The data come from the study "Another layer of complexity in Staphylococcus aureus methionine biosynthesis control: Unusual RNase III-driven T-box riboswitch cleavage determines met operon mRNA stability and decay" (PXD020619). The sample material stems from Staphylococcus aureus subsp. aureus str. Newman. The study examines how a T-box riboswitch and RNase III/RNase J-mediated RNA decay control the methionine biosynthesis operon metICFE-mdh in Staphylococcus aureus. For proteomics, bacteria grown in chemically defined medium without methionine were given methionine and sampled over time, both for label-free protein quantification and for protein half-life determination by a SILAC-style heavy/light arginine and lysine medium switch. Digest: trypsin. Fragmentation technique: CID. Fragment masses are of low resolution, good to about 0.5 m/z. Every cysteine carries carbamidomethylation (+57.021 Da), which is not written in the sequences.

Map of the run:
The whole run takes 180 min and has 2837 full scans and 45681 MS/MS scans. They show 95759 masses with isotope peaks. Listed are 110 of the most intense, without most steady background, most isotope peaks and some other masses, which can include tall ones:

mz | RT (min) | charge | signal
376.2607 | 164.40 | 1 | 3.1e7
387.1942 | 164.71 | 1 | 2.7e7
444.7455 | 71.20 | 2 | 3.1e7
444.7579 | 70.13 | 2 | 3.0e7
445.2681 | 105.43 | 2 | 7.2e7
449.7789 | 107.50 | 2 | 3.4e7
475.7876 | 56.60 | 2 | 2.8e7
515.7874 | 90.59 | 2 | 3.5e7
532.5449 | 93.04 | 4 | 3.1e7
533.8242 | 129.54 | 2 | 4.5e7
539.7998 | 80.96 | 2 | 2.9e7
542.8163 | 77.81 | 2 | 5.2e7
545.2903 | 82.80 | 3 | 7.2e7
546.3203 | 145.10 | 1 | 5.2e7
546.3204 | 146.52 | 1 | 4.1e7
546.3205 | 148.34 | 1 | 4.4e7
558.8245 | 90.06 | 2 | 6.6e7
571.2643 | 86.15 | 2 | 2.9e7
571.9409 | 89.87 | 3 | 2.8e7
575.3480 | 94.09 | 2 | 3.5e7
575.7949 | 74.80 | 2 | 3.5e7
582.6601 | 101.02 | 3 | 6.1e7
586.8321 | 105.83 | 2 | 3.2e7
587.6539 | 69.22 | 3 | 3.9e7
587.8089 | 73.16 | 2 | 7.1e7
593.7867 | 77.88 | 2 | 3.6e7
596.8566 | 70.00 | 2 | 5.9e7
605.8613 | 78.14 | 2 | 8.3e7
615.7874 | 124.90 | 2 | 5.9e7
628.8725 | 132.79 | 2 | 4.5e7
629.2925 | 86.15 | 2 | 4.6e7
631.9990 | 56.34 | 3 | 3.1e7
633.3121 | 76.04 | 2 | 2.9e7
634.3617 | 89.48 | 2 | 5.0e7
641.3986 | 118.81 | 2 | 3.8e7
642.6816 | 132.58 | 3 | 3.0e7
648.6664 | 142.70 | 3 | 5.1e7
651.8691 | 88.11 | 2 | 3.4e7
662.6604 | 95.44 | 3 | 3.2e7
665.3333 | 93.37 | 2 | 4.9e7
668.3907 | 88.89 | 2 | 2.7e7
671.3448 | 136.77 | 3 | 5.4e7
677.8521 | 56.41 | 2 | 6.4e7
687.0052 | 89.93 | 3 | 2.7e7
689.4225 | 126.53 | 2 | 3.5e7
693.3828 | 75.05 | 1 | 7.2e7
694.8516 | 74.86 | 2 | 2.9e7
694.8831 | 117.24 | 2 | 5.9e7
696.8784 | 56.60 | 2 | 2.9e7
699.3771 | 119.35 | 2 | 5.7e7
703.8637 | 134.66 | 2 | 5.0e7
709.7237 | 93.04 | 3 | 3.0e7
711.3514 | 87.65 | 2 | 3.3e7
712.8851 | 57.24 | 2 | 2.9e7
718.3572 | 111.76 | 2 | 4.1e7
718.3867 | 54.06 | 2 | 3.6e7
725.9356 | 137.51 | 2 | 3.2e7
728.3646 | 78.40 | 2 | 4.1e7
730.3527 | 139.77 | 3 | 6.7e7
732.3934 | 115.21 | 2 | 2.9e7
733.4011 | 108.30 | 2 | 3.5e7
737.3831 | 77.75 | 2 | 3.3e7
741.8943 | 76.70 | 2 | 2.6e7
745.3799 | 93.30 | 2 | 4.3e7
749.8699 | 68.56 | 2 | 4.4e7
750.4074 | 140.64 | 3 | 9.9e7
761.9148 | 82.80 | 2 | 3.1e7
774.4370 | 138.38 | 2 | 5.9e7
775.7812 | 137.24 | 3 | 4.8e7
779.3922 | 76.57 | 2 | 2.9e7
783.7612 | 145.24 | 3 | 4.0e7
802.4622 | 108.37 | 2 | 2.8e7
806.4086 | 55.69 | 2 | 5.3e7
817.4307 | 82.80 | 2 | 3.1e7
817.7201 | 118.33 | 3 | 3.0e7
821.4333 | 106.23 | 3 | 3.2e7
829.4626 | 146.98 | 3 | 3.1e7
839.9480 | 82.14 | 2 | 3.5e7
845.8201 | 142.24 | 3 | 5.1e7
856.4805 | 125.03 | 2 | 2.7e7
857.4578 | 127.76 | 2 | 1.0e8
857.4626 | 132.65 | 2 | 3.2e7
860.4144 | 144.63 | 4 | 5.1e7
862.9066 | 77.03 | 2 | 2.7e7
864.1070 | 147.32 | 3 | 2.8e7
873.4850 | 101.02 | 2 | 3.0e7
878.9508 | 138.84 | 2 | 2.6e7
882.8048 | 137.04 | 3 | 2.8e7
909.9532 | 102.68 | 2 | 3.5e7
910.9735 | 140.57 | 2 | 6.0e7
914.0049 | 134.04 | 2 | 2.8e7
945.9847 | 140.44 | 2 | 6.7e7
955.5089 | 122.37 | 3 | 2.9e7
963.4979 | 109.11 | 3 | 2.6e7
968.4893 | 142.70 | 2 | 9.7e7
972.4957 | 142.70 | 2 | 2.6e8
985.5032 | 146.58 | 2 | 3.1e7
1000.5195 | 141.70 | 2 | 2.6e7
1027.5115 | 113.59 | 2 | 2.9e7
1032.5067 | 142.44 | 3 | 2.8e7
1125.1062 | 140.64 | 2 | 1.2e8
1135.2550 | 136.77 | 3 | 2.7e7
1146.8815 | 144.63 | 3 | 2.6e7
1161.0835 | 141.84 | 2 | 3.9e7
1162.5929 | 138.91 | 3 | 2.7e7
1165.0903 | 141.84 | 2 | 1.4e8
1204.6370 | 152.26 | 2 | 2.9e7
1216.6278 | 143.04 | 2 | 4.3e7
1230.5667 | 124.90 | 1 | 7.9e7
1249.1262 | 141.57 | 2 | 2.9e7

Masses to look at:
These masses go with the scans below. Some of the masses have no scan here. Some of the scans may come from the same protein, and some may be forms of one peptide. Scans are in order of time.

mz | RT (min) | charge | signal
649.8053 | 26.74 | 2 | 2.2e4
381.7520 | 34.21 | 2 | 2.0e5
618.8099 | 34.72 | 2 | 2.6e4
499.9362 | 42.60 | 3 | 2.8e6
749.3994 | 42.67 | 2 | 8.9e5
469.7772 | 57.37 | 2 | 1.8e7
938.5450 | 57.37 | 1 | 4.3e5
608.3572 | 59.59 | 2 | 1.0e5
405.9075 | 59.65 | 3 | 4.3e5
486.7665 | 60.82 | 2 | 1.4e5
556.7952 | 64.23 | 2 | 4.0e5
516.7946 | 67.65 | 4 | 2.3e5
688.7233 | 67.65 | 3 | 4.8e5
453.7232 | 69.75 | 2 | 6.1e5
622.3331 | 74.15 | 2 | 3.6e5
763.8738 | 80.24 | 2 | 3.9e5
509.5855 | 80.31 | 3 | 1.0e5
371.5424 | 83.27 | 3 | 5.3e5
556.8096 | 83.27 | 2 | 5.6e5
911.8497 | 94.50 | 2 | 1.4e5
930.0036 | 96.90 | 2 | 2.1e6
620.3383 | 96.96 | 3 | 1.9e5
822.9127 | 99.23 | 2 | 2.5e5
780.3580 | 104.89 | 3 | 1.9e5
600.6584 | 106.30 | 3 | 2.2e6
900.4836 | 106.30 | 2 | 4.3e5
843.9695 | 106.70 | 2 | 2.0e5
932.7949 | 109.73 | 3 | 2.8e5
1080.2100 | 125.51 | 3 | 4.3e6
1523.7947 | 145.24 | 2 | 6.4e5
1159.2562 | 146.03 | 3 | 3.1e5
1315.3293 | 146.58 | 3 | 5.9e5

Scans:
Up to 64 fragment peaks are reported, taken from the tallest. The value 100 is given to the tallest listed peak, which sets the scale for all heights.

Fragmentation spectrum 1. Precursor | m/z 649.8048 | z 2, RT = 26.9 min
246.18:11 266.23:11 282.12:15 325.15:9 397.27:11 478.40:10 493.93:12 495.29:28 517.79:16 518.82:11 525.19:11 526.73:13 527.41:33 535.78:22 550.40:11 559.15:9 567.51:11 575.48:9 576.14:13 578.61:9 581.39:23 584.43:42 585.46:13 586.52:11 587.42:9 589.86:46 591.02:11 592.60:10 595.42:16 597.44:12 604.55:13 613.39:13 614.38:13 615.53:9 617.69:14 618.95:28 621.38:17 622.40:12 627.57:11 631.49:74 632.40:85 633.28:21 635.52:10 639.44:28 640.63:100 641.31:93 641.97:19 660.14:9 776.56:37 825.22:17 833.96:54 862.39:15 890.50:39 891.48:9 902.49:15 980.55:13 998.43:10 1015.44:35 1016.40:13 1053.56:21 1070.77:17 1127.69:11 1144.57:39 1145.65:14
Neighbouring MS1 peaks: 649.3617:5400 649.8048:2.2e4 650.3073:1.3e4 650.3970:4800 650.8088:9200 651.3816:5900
Annotated peaks:
* 246.18 = b2
* 266.23 = y2-H2O
* 397.27 = y3
* 495.29 = a4
* 527.41 = y8++
* 584.43 = y9++
* 621.38 = y5-H2O
* 639.44 = y5
* 640.63 = prec-H2O++
* 776.56 = y6
* 890.50 = y7
* 891.48 = y7 13C
* 902.49 = b7
* 998.43 = b8-NH3
* 1015.44 = b8
* 1016.40 = b8 13C
* 1053.56 = y8
* 1144.57 = b9
* 1145.65 = b9 13C
Proposed peptide: MNYNHNQIEK[Label:13C(6)15N(2)]
P(correct): 0.99
Lower-ranked matches: none in contention
Protein: a variant or close relative of Leucine--tRNA ligase (leuS, A6QHU1)

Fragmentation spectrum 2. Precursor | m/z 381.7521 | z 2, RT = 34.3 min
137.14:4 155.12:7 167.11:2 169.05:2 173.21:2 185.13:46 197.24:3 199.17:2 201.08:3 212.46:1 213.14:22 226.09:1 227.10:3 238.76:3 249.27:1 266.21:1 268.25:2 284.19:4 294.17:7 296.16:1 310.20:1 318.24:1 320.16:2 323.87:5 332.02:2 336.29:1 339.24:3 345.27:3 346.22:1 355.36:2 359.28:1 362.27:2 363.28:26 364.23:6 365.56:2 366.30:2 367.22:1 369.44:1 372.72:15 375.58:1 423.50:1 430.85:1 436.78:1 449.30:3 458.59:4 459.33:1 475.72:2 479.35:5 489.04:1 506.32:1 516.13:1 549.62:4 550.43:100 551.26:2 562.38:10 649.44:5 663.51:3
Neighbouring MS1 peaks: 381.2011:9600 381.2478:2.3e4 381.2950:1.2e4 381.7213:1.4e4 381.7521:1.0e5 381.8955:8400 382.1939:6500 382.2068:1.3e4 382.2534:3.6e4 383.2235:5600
Annotated peaks:
* 137.14 = y1-H2O
* 155.12 = y1
* 185.13 = a2
* 213.14 = b2
* 284.19 = b3
* 362.27 = y3-H2O
* 363.28 = y3-NH3
* 364.23 = y3-NH3 13C
* 372.72 = prec-H2O++
* 479.35 = y4
* 550.43 = y5
* 551.26 = y5 13C
* 663.51 = y6
Proposed peptide: VIAVPQK[Label:13C(6)15N(2)]
P(correct): 0.95
Lower-ranked matches: none in contention
Protein: Leucine--tRNA ligase (leuS, A6QHU1)

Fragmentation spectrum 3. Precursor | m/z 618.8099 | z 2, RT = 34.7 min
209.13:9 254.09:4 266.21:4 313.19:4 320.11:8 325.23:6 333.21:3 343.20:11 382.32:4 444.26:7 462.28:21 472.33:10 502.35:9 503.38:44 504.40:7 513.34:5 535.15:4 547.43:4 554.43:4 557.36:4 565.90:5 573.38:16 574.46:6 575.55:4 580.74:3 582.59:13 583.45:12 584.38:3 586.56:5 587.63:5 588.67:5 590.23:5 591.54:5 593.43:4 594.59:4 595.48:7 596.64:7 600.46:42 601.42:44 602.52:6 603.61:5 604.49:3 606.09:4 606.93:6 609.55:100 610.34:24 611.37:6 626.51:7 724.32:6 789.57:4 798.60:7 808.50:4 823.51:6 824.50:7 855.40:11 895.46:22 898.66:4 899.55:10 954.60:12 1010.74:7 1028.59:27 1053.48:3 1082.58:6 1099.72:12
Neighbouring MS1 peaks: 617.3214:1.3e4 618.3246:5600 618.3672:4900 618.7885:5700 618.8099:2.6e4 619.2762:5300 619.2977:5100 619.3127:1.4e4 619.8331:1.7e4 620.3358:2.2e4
Annotated peaks:
* 209.13 = b2
* 266.21 = y2-NH3
* 320.11 = b3-H2O
* 382.32 = y3
* 513.34 = y4
* 609.55 = prec-H2O++
* 626.51 = y5
* 724.32 = b7
* 798.60 = y7
* 855.40 = b8
* 899.55 = y8
* 954.60 = b9
* 1028.59 = y9
* 1099.72 = y10
Proposed peptide: HAETGDIMVQK[Label:13C(6)15N(2)]
P(correct): 0.99
Lower-ranked matches: none in contention
Protein: UDP-glucose 4-epimerase (capE, A0A0H3K6B9)

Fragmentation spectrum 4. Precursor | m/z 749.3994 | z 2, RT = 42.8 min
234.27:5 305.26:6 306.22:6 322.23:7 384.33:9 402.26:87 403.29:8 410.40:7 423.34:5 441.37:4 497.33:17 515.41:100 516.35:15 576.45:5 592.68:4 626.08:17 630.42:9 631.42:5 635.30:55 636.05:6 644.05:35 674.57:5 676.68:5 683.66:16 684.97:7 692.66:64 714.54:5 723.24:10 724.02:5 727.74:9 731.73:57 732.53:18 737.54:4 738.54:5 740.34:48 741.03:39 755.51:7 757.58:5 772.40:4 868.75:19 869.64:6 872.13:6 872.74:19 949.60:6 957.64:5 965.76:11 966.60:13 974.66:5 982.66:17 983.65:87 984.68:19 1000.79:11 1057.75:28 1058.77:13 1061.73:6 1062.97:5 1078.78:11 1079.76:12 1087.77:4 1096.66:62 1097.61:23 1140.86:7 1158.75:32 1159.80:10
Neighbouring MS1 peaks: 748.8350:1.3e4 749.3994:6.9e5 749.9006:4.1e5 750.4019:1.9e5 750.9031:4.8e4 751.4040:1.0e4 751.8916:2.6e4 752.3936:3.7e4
Annotated peaks:
* 234.27 = y2
* 305.26 = y3
* 322.23 = b3-H2O
* 384.33 = y4-H2O
* 402.26 = y4
* 403.29 = y4 13C
* 423.34 = b4-H2O
* 441.37 = b4
* 497.33 = y5-H2O
* 515.41 = y5
* 516.35 = y5 13C
* 630.42 = y6
* 631.42 = y6 13C
* 644.05 = y12++
* 683.66 = y13-H2O++
* 692.66 = y13++
* 737.54 = b7-H2O
* 738.54 = b7-NH3
* 740.34 = prec-H2O++
* 755.51 = b7
* 868.75 = b8
* 869.64 = b8 13C
* 872.74 = y8
* 965.76 = b9-H2O
* 966.60 = b9-NH3
* 982.66 = y9-H2O
* 983.65 = b9
* 984.68 = b9 13C
* 1000.79 = y9
* 1057.75 = y10
* 1058.77 = y10 13C
* 1078.78 = b10-H2O
* 1079.76 = b10-NH3
* 1096.66 = b10
* 1097.61 = b10 13C
* 1140.86 = y11-H2O
* 1158.75 = y11
* 1159.80 = y11 13C
Proposed peptide: NPQTGKEIDIPASK
P(correct): 0.99
Lower-ranked matches: none in contention
Protein: DNA-binding protein HU (hup, Q99U17)

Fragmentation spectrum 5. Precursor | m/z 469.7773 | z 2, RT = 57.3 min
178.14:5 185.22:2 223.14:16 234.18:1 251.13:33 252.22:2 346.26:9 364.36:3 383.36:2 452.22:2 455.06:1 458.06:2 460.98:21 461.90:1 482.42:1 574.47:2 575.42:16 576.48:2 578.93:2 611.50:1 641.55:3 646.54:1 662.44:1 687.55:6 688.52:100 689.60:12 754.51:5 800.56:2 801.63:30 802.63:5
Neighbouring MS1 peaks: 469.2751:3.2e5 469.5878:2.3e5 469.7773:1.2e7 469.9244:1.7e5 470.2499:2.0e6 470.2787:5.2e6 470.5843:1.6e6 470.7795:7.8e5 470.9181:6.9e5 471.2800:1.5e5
Annotated peaks:
* 185.22 = y1
* 223.14 = a2
* 251.13 = b2
* 346.26 = b3-H2O
* 364.36 = b3
* 460.98 = prec-H2O++
* 575.42 = y4
* 576.48 = y4 13C
* 641.55 = b5
* 688.52 = y5
* 689.60 = y5 13C
* 754.51 = b6
* 801.63 = y6
* 802.63 = y6 13C
Proposed peptide: HLLNYLR[Label:13C(6)15N(4)]
P(correct): 0.99
Lower-ranked matches: none in contention
Protein: Small ribosomal subunit protein uS15 (rpsO, A6QGH2)

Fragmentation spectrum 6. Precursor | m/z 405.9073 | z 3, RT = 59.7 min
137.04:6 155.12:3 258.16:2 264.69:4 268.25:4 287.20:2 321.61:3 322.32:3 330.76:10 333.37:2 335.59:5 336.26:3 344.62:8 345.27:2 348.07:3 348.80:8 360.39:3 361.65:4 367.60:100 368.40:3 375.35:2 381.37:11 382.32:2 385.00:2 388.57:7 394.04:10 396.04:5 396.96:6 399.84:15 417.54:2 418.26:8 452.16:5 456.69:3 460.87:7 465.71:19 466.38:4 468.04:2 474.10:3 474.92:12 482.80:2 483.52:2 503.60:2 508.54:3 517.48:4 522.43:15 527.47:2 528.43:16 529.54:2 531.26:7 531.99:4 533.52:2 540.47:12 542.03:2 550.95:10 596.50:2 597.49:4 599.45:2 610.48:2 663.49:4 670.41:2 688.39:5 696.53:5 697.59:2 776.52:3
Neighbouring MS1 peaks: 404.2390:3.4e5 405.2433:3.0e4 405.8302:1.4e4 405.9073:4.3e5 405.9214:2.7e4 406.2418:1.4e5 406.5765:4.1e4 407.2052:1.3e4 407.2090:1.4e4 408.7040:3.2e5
Annotated peaks:
* 333.37 = y5++
* 367.60 = y9+++
* 381.37 = y3
* 382.32 = y3 13C
* 418.26 = b7++
* 465.71 = y7++ or b8-H2O++
* 474.92 = b8++
* 522.43 = y8++ or b9-H2O++
* 528.43 = y4
* 529.54 = y4 13C
* 550.95 = y9++
* 688.39 = b6
Proposed peptide: DGIK[Label:13C(6)15N(2)]EHFILK[Label:13C(6)15N(2)]
P(correct): 0.99
Lower-ranked matches: none in contention
Protein: Uncharacterized protein (NWMN_2444, A0A0H3KIY0)

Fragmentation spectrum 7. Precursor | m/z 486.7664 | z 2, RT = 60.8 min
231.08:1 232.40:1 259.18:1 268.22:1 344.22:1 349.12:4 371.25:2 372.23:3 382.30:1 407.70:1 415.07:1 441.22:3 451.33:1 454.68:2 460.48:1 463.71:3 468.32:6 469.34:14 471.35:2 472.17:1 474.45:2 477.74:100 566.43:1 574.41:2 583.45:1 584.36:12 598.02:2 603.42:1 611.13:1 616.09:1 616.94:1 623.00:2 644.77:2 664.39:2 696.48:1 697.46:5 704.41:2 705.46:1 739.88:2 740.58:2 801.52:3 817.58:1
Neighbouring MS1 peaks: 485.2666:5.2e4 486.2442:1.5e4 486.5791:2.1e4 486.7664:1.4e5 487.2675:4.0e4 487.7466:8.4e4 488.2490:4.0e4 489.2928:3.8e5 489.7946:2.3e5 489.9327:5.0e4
Annotated peaks:
* 349.12 = y6++
* 372.23 = b3-NH3
* 469.34 = y4
* 477.74 = prec-H2O++
* 584.36 = y5
* 697.46 = y6
* 801.52 = b7-NH3
Proposed peptide: QFLDSNIK[Label:13C(6)15N(2)]
P(correct): 0.99
Lower-ranked matches: none in contention
Protein: UDP-glucose 4-epimerase (capE, A0A0H3K6B9)

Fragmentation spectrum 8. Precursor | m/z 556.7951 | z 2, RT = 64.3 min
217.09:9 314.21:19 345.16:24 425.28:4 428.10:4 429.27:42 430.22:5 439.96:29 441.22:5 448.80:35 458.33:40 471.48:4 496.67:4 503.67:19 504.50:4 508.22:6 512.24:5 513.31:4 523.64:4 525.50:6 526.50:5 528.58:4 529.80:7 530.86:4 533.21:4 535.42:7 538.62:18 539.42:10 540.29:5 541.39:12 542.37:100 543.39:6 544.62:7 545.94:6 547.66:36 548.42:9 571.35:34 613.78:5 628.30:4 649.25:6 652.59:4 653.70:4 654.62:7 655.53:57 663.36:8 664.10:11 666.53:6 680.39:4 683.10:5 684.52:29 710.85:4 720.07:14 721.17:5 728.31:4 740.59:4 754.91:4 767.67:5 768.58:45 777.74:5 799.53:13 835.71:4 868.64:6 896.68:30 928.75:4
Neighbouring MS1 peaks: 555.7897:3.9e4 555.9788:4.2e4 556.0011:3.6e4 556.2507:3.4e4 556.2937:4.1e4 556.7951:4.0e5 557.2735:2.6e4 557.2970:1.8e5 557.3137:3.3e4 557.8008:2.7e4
Annotated peaks:
* 217.09 = b2
* 314.21 = y2
* 345.16 = b3
* 429.27 = y3
* 430.22 = y3 13C
* 439.96 = y7-H2O++
* 441.22 = b4-NH3
* 448.80 = y7++
* 458.33 = b4
* 542.37 = y4
* 547.66 = prec-H2O++
* 571.35 = b5
* 655.53 = y5
* 666.53 = b6-H2O
* 684.52 = b6
* 768.58 = y6
* 799.53 = b7
* 896.68 = y7
Proposed peptide: SEQLILDER[Label:13C(6)15N(4)]
P(correct): 0.99
Lower-ranked matches: none in contention
Protein: Small heat shock protein (M1K003_0928, A0A2X3WAT2)

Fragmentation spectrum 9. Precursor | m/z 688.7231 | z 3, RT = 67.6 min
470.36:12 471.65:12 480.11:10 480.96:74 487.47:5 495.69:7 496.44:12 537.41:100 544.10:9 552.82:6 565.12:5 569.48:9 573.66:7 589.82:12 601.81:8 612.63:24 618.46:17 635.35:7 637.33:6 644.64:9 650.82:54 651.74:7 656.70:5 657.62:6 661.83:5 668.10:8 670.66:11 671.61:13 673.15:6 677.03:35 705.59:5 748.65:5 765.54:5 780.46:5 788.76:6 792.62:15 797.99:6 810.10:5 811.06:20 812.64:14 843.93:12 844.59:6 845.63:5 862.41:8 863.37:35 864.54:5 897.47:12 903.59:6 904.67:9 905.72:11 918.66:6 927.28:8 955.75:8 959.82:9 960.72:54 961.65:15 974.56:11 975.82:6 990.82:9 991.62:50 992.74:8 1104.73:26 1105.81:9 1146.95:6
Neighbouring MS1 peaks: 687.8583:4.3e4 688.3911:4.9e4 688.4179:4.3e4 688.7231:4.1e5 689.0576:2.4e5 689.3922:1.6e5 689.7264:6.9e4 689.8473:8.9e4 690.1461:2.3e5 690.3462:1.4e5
Annotated peaks:
* 470.36 = y4
* 480.96 = y9++
* 496.44 = b9++
* 537.41 = y10++
* 544.10 = b10-H2O++
* 552.82 = b10++
* 569.48 = y5
* 650.82 = y18+++
* 671.61 = b13-H2O++
* 705.59 = y6
* 748.65 = b14++
* 792.62 = y7
* 797.99 = b15++
* 812.64 = y15++
* 863.37 = y16++
* 927.28 = y17++
* 955.75 = b18++
* 960.72 = y9
* 961.65 = y9 13C
* 974.56 = b9-NH3
* 975.82 = y18++
* 991.62 = b9
* 992.74 = b9 13C
* 1104.73 = b10
* 1105.81 = b10 13C
Proposed peptide: NPQTGK[Label:13C(6)15N(2)]EIDIPASK[Label:13C(6)15N(2)]VPAFK[Label:13C(6)15N(2)]
P(correct): 0.99
Lower-ranked matches: none in contention
Protein: DNA-binding protein HU (hup, Q99U17)

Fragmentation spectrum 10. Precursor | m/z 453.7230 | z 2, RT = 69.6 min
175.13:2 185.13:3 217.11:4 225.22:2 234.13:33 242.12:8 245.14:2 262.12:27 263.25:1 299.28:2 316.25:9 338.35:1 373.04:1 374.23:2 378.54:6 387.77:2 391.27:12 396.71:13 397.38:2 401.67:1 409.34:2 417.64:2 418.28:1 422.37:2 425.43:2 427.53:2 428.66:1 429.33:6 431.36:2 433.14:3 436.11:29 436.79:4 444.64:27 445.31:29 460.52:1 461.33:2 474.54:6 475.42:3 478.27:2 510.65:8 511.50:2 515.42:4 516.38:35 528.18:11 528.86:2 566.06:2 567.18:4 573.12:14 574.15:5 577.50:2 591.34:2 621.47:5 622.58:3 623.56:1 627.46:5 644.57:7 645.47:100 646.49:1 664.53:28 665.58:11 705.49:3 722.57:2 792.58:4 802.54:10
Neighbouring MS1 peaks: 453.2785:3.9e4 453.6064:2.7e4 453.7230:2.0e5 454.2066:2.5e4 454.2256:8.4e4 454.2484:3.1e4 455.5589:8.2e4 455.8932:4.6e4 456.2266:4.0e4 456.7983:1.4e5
Annotated peaks:
* 185.13 = y1
* 234.13 = a2
* 262.12 = b2
* 316.25 = y2
* 374.23 = b3-NH3
* 391.27 = b3
* 396.71 = y6++
* 429.33 = y3
* 444.64 = prec-H2O++
* 461.33 = b4-NH3
* 478.27 = b4
* 516.38 = y4
* 627.46 = y5-H2O
* 645.47 = y5
* 646.49 = y5 13C
* 792.58 = y6
Proposed peptide: NFESLMR[Label:13C(6)15N(4)]
P(correct): 0.99
Lower-ranked matches: none in contention
Protein: Small heat shock protein (M1K003_0928, A0A2X3WAT2)

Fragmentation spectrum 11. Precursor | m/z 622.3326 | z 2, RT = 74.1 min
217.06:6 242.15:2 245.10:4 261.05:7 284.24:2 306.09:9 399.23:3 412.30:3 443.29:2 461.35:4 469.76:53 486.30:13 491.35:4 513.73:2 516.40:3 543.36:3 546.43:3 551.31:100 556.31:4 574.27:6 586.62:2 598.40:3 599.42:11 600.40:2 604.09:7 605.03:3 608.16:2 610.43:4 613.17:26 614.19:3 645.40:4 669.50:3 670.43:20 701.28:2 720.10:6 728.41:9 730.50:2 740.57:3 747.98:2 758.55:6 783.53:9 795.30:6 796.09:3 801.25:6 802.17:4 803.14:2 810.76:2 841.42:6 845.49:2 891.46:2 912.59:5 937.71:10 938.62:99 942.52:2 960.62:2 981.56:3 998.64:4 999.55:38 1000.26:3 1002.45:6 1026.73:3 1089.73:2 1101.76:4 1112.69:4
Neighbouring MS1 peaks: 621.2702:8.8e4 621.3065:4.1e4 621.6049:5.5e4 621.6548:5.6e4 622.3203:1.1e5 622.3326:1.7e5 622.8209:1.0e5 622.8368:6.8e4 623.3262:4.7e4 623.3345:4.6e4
Annotated peaks:
* 242.15 = y2
* 306.09 = b3
* 412.30 = y4
* 469.76 = y9++
* 543.36 = y5
* 551.31 = y10++
* 701.28 = b7
* 728.41 = y7
* 841.42 = y8
* 938.62 = y9
* 1002.45 = b10
Proposed peptide: AAYPINAMGISK[Label:13C(6)15N(2)]
P(correct): 0.99
Lower-ranked matches: none in contention
Protein: UDP-glucose 4-epimerase (capE, A0A0H3K6B9)

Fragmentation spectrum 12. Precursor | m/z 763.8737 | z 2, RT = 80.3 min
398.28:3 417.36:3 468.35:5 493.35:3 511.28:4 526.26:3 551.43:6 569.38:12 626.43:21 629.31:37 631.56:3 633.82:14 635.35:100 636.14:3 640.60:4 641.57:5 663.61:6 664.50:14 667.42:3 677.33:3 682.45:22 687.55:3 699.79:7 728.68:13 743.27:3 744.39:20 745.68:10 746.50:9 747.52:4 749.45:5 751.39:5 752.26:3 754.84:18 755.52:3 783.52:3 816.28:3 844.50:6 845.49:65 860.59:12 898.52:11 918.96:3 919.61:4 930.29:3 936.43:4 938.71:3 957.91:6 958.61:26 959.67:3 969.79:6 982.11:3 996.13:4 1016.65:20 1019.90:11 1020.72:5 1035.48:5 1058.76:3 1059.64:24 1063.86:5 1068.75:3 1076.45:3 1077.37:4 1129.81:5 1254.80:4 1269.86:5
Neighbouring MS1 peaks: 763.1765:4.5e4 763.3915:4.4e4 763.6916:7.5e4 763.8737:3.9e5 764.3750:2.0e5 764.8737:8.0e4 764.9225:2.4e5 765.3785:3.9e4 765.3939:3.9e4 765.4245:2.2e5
Annotated peaks:
* 417.36 = y3
* 468.35 = b5
* 551.43 = b6-H2O
* 569.38 = b6
* 626.43 = y11-H2O++
* 629.31 = y5
* 635.35 = y11++
* 664.50 = b7-H2O
* 682.45 = b7
* 728.68 = y13++
* 744.39 = y6
* 754.84 = prec-H2O++
* 783.52 = b8
* 845.49 = y7
* 898.52 = b9
* 958.61 = y8
* 959.67 = y8 13C
* 1059.64 = y9
Proposed peptide: AGEPLTITDPDMTR[Label:13C(6)15N(4)]
P(correct): 0.99
Lower-ranked matches: none in contention
Protein: UDP-glucose 4-epimerase (capE, A0A0H3K6B9)

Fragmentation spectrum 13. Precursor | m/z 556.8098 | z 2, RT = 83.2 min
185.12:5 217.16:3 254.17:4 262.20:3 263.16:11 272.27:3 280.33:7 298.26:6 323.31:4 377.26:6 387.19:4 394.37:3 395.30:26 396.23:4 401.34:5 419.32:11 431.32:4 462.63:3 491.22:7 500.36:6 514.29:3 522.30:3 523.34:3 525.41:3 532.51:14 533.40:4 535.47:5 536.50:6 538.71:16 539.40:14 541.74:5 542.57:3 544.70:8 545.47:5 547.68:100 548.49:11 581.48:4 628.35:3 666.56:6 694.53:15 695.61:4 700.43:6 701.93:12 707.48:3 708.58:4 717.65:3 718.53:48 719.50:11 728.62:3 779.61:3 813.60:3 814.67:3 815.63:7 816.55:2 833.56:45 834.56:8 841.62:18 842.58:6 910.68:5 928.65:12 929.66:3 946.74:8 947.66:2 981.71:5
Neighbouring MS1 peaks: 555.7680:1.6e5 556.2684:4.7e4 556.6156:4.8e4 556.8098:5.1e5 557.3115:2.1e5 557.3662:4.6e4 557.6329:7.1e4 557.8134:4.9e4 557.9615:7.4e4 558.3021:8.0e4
Annotated peaks:
* 263.16 = b2-NH3
* 272.27 = y2
* 280.33 = b2
* 377.26 = b3-H2O
* 395.30 = b3
* 396.23 = b3 13C
* 401.34 = y3-H2O
* 419.32 = y3
* 500.36 = y7++
* 532.51 = y4
* 533.40 = y4 13C
* 547.68 = prec-H2O++
* 581.48 = b4
* 666.56 = a5
* 694.53 = b5
* 695.61 = b5 13C
* 700.43 = y5-H2O
* 718.53 = y5
* 719.50 = y5 13C
* 813.60 = a6
* 833.56 = y6
* 834.56 = y6 13C
* 841.62 = b6
* 842.58 = b6 13C
* 910.68 = b7-H2O
* 928.65 = b7
* 929.66 = b7 13C
* 981.71 = y7-H2O
Proposed peptide: LR[Label:13C(6)15N(4)]DWLFSR[Label:13C(6)15N(4)]
P(correct): 0.99
Lower-ranked matches: none in contention
Protein: Leucine--tRNA ligase (leuS, A6QHU1)

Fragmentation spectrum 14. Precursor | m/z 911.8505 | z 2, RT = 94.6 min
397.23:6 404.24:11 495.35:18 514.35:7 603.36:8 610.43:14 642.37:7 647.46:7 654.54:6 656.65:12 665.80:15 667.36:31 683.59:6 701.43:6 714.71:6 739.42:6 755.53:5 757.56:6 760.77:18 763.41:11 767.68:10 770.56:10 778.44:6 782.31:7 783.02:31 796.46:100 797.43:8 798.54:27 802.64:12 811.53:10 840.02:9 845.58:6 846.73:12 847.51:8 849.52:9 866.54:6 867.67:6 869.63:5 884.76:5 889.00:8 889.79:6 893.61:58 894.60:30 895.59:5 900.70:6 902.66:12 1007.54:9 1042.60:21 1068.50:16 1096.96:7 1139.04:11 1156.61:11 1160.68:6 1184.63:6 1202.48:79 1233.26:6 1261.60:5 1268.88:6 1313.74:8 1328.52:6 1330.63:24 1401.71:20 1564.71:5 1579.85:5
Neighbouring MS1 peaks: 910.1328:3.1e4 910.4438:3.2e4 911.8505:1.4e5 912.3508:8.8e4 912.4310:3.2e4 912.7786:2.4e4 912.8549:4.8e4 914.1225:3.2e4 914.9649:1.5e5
Annotated peaks:
* 404.24 = b3-H2O
* 495.35 = y3
* 603.36 = b5-H2O
* 610.43 = y4
* 665.80 = y10++
* 667.36 = y5
* 701.43 = y11++
* 763.41 = b6-H2O
* 783.02 = y12++
* 798.54 = y6
* 1007.54 = b8-H2O
* 1042.60 = y8
* 1156.61 = b9
* 1184.63 = y9-H2O
* 1202.48 = y9
* 1313.74 = y10-NH3
* 1328.52 = b11
* 1330.63 = y10
* 1401.71 = y11
* 1564.71 = y12
Proposed peptide: EEYAQCEDMGDYFR[Label:13C(6)15N(4)]
P(correct): 0.99
Lower-ranked matches: none in contention
Protein: UDP-glucose 4-epimerase (capE, A0A0H3K6B9)

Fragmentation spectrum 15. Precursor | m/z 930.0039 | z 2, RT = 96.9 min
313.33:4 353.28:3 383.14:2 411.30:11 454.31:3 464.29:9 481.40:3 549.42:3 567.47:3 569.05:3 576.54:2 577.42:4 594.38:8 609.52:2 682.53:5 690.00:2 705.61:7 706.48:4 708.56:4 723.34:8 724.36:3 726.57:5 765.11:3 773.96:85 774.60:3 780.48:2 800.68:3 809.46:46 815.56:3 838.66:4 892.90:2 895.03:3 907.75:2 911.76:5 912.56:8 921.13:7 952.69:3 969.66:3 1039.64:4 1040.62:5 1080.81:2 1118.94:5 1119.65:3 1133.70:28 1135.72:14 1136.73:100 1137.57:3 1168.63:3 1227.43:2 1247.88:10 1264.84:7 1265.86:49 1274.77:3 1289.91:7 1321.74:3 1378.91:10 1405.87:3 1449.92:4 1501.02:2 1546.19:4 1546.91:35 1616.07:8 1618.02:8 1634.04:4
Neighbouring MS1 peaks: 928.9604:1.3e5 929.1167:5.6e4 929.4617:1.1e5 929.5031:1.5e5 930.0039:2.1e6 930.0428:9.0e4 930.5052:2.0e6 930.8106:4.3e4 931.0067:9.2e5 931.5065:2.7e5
Annotated peaks:
* 313.33 = b3
* 454.31 = y4
* 464.29 = b5-NH3
* 481.40 = b5
* 549.42 = y5-H2O
* 567.47 = y5
* 569.05 = y11++
* 576.54 = b6-H2O
* 577.42 = b6-NH3
* 594.38 = b6
* 682.53 = y6
* 705.61 = b7-H2O
* 723.34 = b7
* 724.36 = b7 13C
* 773.96 = y15++
* 809.46 = y16++
* 838.66 = y8
* 907.75 = b9
* 921.13 = prec-H2O++
* 952.69 = y9
* 1039.64 = y10
* 1119.65 = y11-NH3
* 1136.73 = y11
* 1137.57 = y11 13C
* 1247.88 = y12-H2O
* 1264.84 = a13
* 1265.86 = y12
* 1274.77 = b13-H2O
* 1378.91 = y13
* 1405.87 = b14
* 1449.92 = y14
* 1501.02 = b15-H2O
* 1546.91 = y15
* 1616.07 = b16-H2O
* 1618.02 = y16
* 1634.04 = b16
Proposed peptide: QIAPAIEPSNGVDIIDAK[Label:13C(6)15N(2)]
P(correct): 0.99
Lower-ranked matches: none in contention
Protein: Dihydroorotase (pyrC, P65905)

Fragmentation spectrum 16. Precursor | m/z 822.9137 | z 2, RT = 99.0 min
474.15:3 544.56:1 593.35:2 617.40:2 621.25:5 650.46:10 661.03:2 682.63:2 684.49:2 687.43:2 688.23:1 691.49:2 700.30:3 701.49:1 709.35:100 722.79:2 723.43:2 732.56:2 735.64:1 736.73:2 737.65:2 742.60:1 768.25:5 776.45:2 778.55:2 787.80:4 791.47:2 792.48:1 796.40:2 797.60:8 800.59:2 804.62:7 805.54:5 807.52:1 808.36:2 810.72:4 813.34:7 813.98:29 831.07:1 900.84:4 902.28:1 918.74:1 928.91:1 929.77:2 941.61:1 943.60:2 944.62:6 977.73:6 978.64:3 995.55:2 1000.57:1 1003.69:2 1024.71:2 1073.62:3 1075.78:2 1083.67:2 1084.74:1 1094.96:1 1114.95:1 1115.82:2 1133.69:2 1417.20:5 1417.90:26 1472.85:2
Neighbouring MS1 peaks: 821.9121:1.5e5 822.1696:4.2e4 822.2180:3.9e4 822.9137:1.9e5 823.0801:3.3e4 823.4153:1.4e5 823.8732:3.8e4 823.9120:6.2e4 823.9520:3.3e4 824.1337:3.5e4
Annotated peaks:
* 650.46 = y6
* 709.35 = y12++
* 797.60 = y7
* 813.98 = prec-H2O++
* 944.62 = y8
* 995.55 = b8
* 1073.62 = y9
* 1417.90 = y12
Proposed peptide: QVPSCEFFPVEAVK[Label:13C(6)15N(2)]
P(correct): 0.99
Lower-ranked matches: none in contention
Protein: UDP-glucose 4-epimerase (capE, A0A0H3K6B9)

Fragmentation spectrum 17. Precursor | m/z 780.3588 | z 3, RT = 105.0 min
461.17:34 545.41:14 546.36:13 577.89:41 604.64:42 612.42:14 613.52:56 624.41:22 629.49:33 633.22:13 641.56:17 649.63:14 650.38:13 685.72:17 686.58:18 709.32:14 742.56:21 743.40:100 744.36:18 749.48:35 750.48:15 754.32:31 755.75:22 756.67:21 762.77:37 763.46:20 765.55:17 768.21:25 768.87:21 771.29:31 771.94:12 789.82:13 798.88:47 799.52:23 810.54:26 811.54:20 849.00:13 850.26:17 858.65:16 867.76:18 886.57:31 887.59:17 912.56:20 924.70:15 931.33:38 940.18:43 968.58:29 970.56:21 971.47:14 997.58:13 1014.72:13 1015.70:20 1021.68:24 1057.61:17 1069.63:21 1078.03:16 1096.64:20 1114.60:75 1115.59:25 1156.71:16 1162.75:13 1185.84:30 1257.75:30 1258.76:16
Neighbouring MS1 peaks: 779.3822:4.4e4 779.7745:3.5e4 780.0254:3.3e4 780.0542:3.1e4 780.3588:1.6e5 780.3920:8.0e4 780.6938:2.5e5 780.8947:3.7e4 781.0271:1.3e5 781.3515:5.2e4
Annotated peaks:
* 461.17 = y3
* 577.89 = b9++
* 612.42 = b5
* 613.52 = b10++
* 624.41 = y4
* 686.58 = y10++
* 743.40 = b6
* 744.36 = b6 13C
* 765.55 = b13++
* 798.88 = y12++
* 810.54 = y5
* 858.65 = b14++
* 940.18 = b15++
* 968.58 = b8
* 970.56 = y6
* 971.47 = y6 13C
* 1021.68 = b16++
* 1057.61 = y7
* 1078.03 = b17++ or y17-H2O++
* 1114.60 = y8
* 1115.59 = y8 13C
Proposed peptide: R[Label:13C(6)15N(4)]ETNTMPQWAGSCWYYLR[Label:13C(6)15N(4)]
P(correct): 0.99
Lower-ranked matches: none in contention
Protein: Leucine--tRNA ligase (leuS, A6QHU1)

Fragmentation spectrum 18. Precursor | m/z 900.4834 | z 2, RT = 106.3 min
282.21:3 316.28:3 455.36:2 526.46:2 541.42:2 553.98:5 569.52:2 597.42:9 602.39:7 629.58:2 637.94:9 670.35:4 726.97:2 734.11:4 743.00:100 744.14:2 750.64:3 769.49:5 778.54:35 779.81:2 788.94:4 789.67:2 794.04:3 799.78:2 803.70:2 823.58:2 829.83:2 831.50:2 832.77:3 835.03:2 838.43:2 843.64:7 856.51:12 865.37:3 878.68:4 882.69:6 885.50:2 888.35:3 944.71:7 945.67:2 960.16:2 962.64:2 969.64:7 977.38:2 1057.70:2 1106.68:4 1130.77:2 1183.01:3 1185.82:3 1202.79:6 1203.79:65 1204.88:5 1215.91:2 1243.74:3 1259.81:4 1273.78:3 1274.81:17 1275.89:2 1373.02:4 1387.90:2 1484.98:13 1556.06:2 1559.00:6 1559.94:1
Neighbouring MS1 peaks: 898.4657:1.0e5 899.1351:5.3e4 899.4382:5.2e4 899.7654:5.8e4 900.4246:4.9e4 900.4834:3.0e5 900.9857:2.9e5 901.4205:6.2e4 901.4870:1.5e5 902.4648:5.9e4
Annotated peaks:
* 316.28 = b3
* 526.46 = b5
* 541.42 = y4
* 553.98 = y9++
* 569.52 = a6
* 597.42 = b6
* 602.39 = y10++
* 637.94 = y11++
* 743.00 = y13++
* 778.54 = y14++
* 803.70 = a8
* 835.03 = y15++
* 856.51 = y7
* 944.71 = b9
* 945.67 = b9 13C
* 969.64 = y8
* 1106.68 = y9
* 1130.77 = b11
* 1185.82 = y10-H2O
* 1203.79 = y10
* 1204.88 = y10 13C
* 1259.81 = b12
* 1274.81 = y11
* 1275.89 = y11 13C
* 1373.02 = b13
* 1387.90 = y12
* 1484.98 = y13
* 1556.06 = y14
* 1559.00 = b14
* 1559.94 = b14 13C
Proposed peptide: MLAPIAPHIGEELWSK[Label:13C(6)15N(2)]
P(correct): 0.99
Lower-ranked matches: none in contention
Protein: Leucine--tRNA ligase (leuS, A6QHU1)

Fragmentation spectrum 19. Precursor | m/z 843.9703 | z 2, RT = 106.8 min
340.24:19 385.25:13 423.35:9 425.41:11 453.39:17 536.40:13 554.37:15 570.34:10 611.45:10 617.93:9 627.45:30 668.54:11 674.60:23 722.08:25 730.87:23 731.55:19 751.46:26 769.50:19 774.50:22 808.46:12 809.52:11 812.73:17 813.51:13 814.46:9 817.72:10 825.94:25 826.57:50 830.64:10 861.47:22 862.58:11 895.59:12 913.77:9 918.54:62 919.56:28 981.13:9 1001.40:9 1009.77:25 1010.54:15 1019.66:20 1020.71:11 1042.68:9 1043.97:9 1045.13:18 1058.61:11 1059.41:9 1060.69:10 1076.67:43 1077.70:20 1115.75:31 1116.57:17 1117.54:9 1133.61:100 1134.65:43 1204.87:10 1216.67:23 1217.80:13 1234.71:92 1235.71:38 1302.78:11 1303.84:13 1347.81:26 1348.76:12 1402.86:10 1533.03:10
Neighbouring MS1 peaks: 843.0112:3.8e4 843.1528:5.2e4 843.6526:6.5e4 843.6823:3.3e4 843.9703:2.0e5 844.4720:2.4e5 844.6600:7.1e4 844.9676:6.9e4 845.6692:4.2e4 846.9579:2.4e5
Annotated peaks:
* 340.24 = b3
* 385.25 = y3
* 425.41 = a4
* 453.39 = b4
* 536.40 = b5-H2O
* 554.37 = b5
* 570.34 = y5
* 611.45 = b6
* 617.93 = y13++
* 627.45 = y6
* 668.54 = b7
* 674.60 = y14++
* 751.46 = b8-H2O
* 769.50 = b8
* 774.50 = y7
* 826.57 = b9
* 861.47 = y8
* 862.58 = y8 13C
* 895.59 = b10-H2O
* 918.54 = y9
* 919.56 = y9 13C
* 1019.66 = y10
* 1020.71 = y10 13C
* 1042.68 = b11-H2O
* 1058.61 = y11-H2O
* 1060.69 = b11
* 1076.67 = y11
* 1077.70 = y11 13C
* 1133.61 = y12
* 1134.65 = y12 13C
* 1216.67 = y13-H2O
* 1217.80 = y13-H2O 13C
* 1234.71 = y13
* 1235.71 = y13 13C
* 1302.78 = b14
* 1347.81 = y14
* 1348.76 = y14 13C
* 1533.03 = b16
Proposed peptide: ILLITGGTGSFGNAVMK[Label:13C(6)15N(2)]
P(correct): 0.99
Lower-ranked matches: none in contention
Protein: UDP-glucose 4-epimerase (capE, A0A0H3K6B9)

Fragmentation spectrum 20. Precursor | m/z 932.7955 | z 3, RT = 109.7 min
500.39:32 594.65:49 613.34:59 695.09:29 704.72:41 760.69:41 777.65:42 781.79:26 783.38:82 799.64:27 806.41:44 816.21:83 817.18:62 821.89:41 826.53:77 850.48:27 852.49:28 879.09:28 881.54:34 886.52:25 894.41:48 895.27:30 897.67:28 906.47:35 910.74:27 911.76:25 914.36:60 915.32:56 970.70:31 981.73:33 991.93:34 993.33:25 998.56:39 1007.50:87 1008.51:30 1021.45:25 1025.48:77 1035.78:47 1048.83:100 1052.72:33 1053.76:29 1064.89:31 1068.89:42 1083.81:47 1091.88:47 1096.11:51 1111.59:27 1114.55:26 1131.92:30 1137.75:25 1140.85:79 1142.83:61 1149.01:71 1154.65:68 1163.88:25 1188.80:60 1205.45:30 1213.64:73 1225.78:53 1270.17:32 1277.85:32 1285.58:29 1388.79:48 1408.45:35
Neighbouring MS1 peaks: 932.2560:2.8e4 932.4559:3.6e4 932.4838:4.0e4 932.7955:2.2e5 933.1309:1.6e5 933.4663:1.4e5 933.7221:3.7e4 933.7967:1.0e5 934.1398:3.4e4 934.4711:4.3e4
Annotated peaks:
* 500.39 = y4
* 613.34 = y5
* 695.09 = y12++
* 760.69 = y13++
* 783.38 = y7
* 821.89 = b14++
* 881.54 = y15++
* 886.52 = b15++
* 1007.50 = b17++
* 1025.48 = y9
* 1035.78 = b9 or b18++
* 1096.11 = y19++
* 1137.75 = y10-NH3
* 1149.01 = b20++
* 1154.65 = y10
* 1163.88 = b10
* 1213.64 = b21++
* 1225.78 = y11
* 1277.85 = b11
* 1388.79 = y12
Proposed peptide: K[Label:13C(6)15N(2)]LNEINSDIQNMYAENQGLLETDK[Label:13C(6)15N(2)]
P(correct): 0.70
Lower-ranked matches: K[Label:13C(6)15N(2)]INEINSDIQNMYAENQGLLETDK[Label:13C(6)15N(2)] 0.30
I/L variants: identical fragment masses.
Protein: Uncharacterized protein (NWMN_2444, A0A0H3KIY0)

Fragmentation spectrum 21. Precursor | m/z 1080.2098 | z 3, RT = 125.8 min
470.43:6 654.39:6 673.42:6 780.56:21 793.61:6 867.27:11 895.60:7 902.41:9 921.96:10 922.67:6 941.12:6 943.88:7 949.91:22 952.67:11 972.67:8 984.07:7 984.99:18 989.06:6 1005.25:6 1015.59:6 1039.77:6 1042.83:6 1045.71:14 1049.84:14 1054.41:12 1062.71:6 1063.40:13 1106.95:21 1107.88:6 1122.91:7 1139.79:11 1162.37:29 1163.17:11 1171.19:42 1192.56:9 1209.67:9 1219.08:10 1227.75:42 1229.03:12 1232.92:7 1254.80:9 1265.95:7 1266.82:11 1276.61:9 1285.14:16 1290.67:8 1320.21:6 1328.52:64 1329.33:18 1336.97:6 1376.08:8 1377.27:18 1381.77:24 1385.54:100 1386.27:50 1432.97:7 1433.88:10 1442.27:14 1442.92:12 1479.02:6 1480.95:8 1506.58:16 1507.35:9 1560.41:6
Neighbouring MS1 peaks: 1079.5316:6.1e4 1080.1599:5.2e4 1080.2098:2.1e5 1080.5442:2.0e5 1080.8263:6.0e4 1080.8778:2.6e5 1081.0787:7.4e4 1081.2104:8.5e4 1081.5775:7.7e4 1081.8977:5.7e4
Annotated peaks:
* 470.43 = b4
* 654.39 = b6-NH3
* 793.61 = y14-H2O++
* 867.27 = y15++
* 902.41 = y16++
* 984.07 = y17++
* 1015.59 = b18-H2O++
* 1042.83 = y27+++
* 1049.84 = y18++
* 1106.95 = y19++
* 1285.14 = y22++
* 1328.52 = y23++
* 1385.54 = y24++
* 1506.58 = b13 or y26++
Proposed peptide: LNEINSDIQNMYAENQGLLETDK[Label:13C(6)15N(2)]TIIDK[Label:13C(6)15N(2)]
P(correct): 0.60
Lower-ranked matches: INEINSDIQNMYAENQGLLETDK[Label:13C(6)15N(2)]TIIDK[Label:13C(6)15N(2)] 0.25
I/L variants: identical fragment masses.
Protein: Uncharacterized protein (NWMN_2444, A0A0H3KIY0)

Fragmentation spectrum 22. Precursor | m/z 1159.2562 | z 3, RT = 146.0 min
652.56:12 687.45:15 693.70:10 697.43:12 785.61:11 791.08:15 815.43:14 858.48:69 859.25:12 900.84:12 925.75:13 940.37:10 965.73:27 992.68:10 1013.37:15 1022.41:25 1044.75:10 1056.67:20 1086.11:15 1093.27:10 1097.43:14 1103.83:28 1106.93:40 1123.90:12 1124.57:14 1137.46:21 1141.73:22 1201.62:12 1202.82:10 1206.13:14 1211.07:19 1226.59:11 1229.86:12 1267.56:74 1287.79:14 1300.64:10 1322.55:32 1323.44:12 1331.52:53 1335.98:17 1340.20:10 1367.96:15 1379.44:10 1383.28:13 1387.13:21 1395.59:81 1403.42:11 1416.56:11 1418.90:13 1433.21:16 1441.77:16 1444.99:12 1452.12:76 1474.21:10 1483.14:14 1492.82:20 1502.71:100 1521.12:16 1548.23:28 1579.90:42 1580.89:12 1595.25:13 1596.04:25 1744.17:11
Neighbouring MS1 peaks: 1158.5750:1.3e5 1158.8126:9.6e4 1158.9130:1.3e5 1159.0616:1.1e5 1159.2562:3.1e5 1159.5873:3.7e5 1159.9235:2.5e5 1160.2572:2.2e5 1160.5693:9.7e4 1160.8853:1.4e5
Annotated peaks:
* 687.45 = b6
* 815.43 = b7
* 858.48 = y14++
* 965.73 = y16++
* 1022.41 = y17++
* 1056.67 = b9
* 1103.83 = y18++
* 1211.07 = y20++
* 1267.56 = y21++
* 1331.52 = y22++
* 1395.59 = y23++
* 1452.12 = y24++
* 1502.71 = y25++
* 1579.90 = y13
* 1580.89 = y13 13C
Proposed peptide: NGDWTLQQLVDYLTIK[Label:13C(6)15N(2)]PCETFNLEYGTLK[Label:13C(6)15N(2)]
P(correct): 0.99
Lower-ranked matches: none in contention
Protein: Dihydroorotase (pyrC, P65905)

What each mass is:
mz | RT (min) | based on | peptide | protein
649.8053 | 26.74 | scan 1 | MNYNHNQIEK[Label:13C(6)15N(2)] | a variant or close relative of leuS
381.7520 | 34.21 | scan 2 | VIAVPQK[Label:13C(6)15N(2)] | leuS
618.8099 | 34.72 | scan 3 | HAETGDIMVQK[Label:13C(6)15N(2)] | capE
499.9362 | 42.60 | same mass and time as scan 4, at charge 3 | NPQTGKEIDIPASK | hup
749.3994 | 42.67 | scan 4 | NPQTGKEIDIPASK | hup
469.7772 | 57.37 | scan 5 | HLLNYLR[Label:13C(6)15N(4)] | rpsO
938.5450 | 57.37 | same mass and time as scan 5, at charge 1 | HLLNYLR[Label:13C(6)15N(4)] | rpsO
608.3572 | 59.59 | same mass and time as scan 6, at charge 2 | DGIK[Label:13C(6)15N(2)]EHFILK[Label:13C(6)15N(2)] | Uncharacterized protein (A0A0H3KIY0)
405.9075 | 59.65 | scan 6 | DGIK[Label:13C(6)15N(2)]EHFILK[Label:13C(6)15N(2)] | Uncharacterized protein (A0A0H3KIY0)
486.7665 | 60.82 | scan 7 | QFLDSNIK[Label:13C(6)15N(2)] | capE
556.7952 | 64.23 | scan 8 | SEQLILDER[Label:13C(6)15N(4)] | Small heat shock protein (A0A2X3WAT2)
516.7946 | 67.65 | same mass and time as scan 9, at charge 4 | NPQTGK[Label:13C(6)15N(2)]EIDIPASK[Label:13C(6)15N(2)]VPAFK[Label:13C(6)15N(2)] | hup
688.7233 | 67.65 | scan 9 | NPQTGK[Label:13C(6)15N(2)]EIDIPASK[Label:13C(6)15N(2)]VPAFK[Label:13C(6)15N(2)] | hup
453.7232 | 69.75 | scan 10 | NFESLMR[Label:13C(6)15N(4)] | Small heat shock protein (A0A2X3WAT2)
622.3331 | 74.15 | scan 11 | AAYPINAMGISK[Label:13C(6)15N(2)] | capE
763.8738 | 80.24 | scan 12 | AGEPLTITDPDMTR[Label:13C(6)15N(4)] | capE
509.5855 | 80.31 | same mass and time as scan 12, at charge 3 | AGEPLTITDPDMTR[Label:13C(6)15N(4)] | capE
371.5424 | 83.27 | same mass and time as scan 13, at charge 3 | LR[Label:13C(6)15N(4)]DWLFSR[Label:13C(6)15N(4)] | leuS
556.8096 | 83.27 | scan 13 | LR[Label:13C(6)15N(4)]DWLFSR[Label:13C(6)15N(4)] | leuS
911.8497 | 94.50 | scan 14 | EEYAQCEDMGDYFR[Label:13C(6)15N(4)] | capE
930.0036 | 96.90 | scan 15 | QIAPAIEPSNGVDIIDAK[Label:13C(6)15N(2)] | pyrC
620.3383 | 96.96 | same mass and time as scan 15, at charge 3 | QIAPAIEPSNGVDIIDAK[Label:13C(6)15N(2)] | pyrC
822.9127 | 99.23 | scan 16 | QVPSCEFFPVEAVK[Label:13C(6)15N(2)] | capE
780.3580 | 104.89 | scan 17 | R[Label:13C(6)15N(4)]ETNTMPQWAGSCWYYLR[Label:13C(6)15N(4)] | leuS
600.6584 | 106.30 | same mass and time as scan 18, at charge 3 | MLAPIAPHIGEELWSK[Label:13C(6)15N(2)] | leuS
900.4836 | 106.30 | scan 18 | MLAPIAPHIGEELWSK[Label:13C(6)15N(2)] | leuS
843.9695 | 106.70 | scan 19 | ILLITGGTGSFGNAVMK[Label:13C(6)15N(2)] | capE
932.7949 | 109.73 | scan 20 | K[Label:13C(6)15N(2)]LNEINSDIQNMYAENQGLLETDK[Label:13C(6)15N(2)] (I or L uncertain) | Uncharacterized protein (A0A0H3KIY0)
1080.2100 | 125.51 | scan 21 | LNEINSDIQNMYAENQGLLETDK[Label:13C(6)15N(2)]TIIDK[Label:13C(6)15N(2)] (I or L uncertain) | Uncharacterized protein (A0A0H3KIY0)
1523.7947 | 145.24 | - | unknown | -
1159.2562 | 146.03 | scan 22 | NGDWTLQQLVDYLTIK[Label:13C(6)15N(2)]PCETFNLEYGTLK[Label:13C(6)15N(2)] | pyrC
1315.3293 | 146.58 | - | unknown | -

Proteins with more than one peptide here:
- Scans 1, 2, 13, 17 and 18: 5 peptides of Leucine--tRNA ligase (leuS, A6QHU1) or of its close relatives.
- Scans 3, 7, 11, 12, 14, 16 and 19: 7 peptides of UDP-glucose 4-epimerase (capE, A0A0H3K6B9). These scans cover residues 6-30, 85-98, 127-138, 184-197, 215-225 and 267-280 of its 342 residues.
- Scans 4 and 9: 2 peptides of DNA-binding protein HU (hup, Q99U17). These scans cover residues 62-80 of its 90 residues.
- Scans 6, 20 and 21: 3 peptides of Uncharacterized protein (NWMN_2444, A0A0H3KIY0). These scans cover residues 13-22 and 30-58 of its 85 residues.
- Scans 8 and 10: 2 peptides of Small heat shock protein (M1K003_0928, A0A2X3WAT2). These scans cover residues 82-97 of its 140 residues.
- Scans 15 and 22: 2 peptides of Dihydroorotase (pyrC, P65905). These scans cover residues 29-46 and 340-368 of its 424 residues.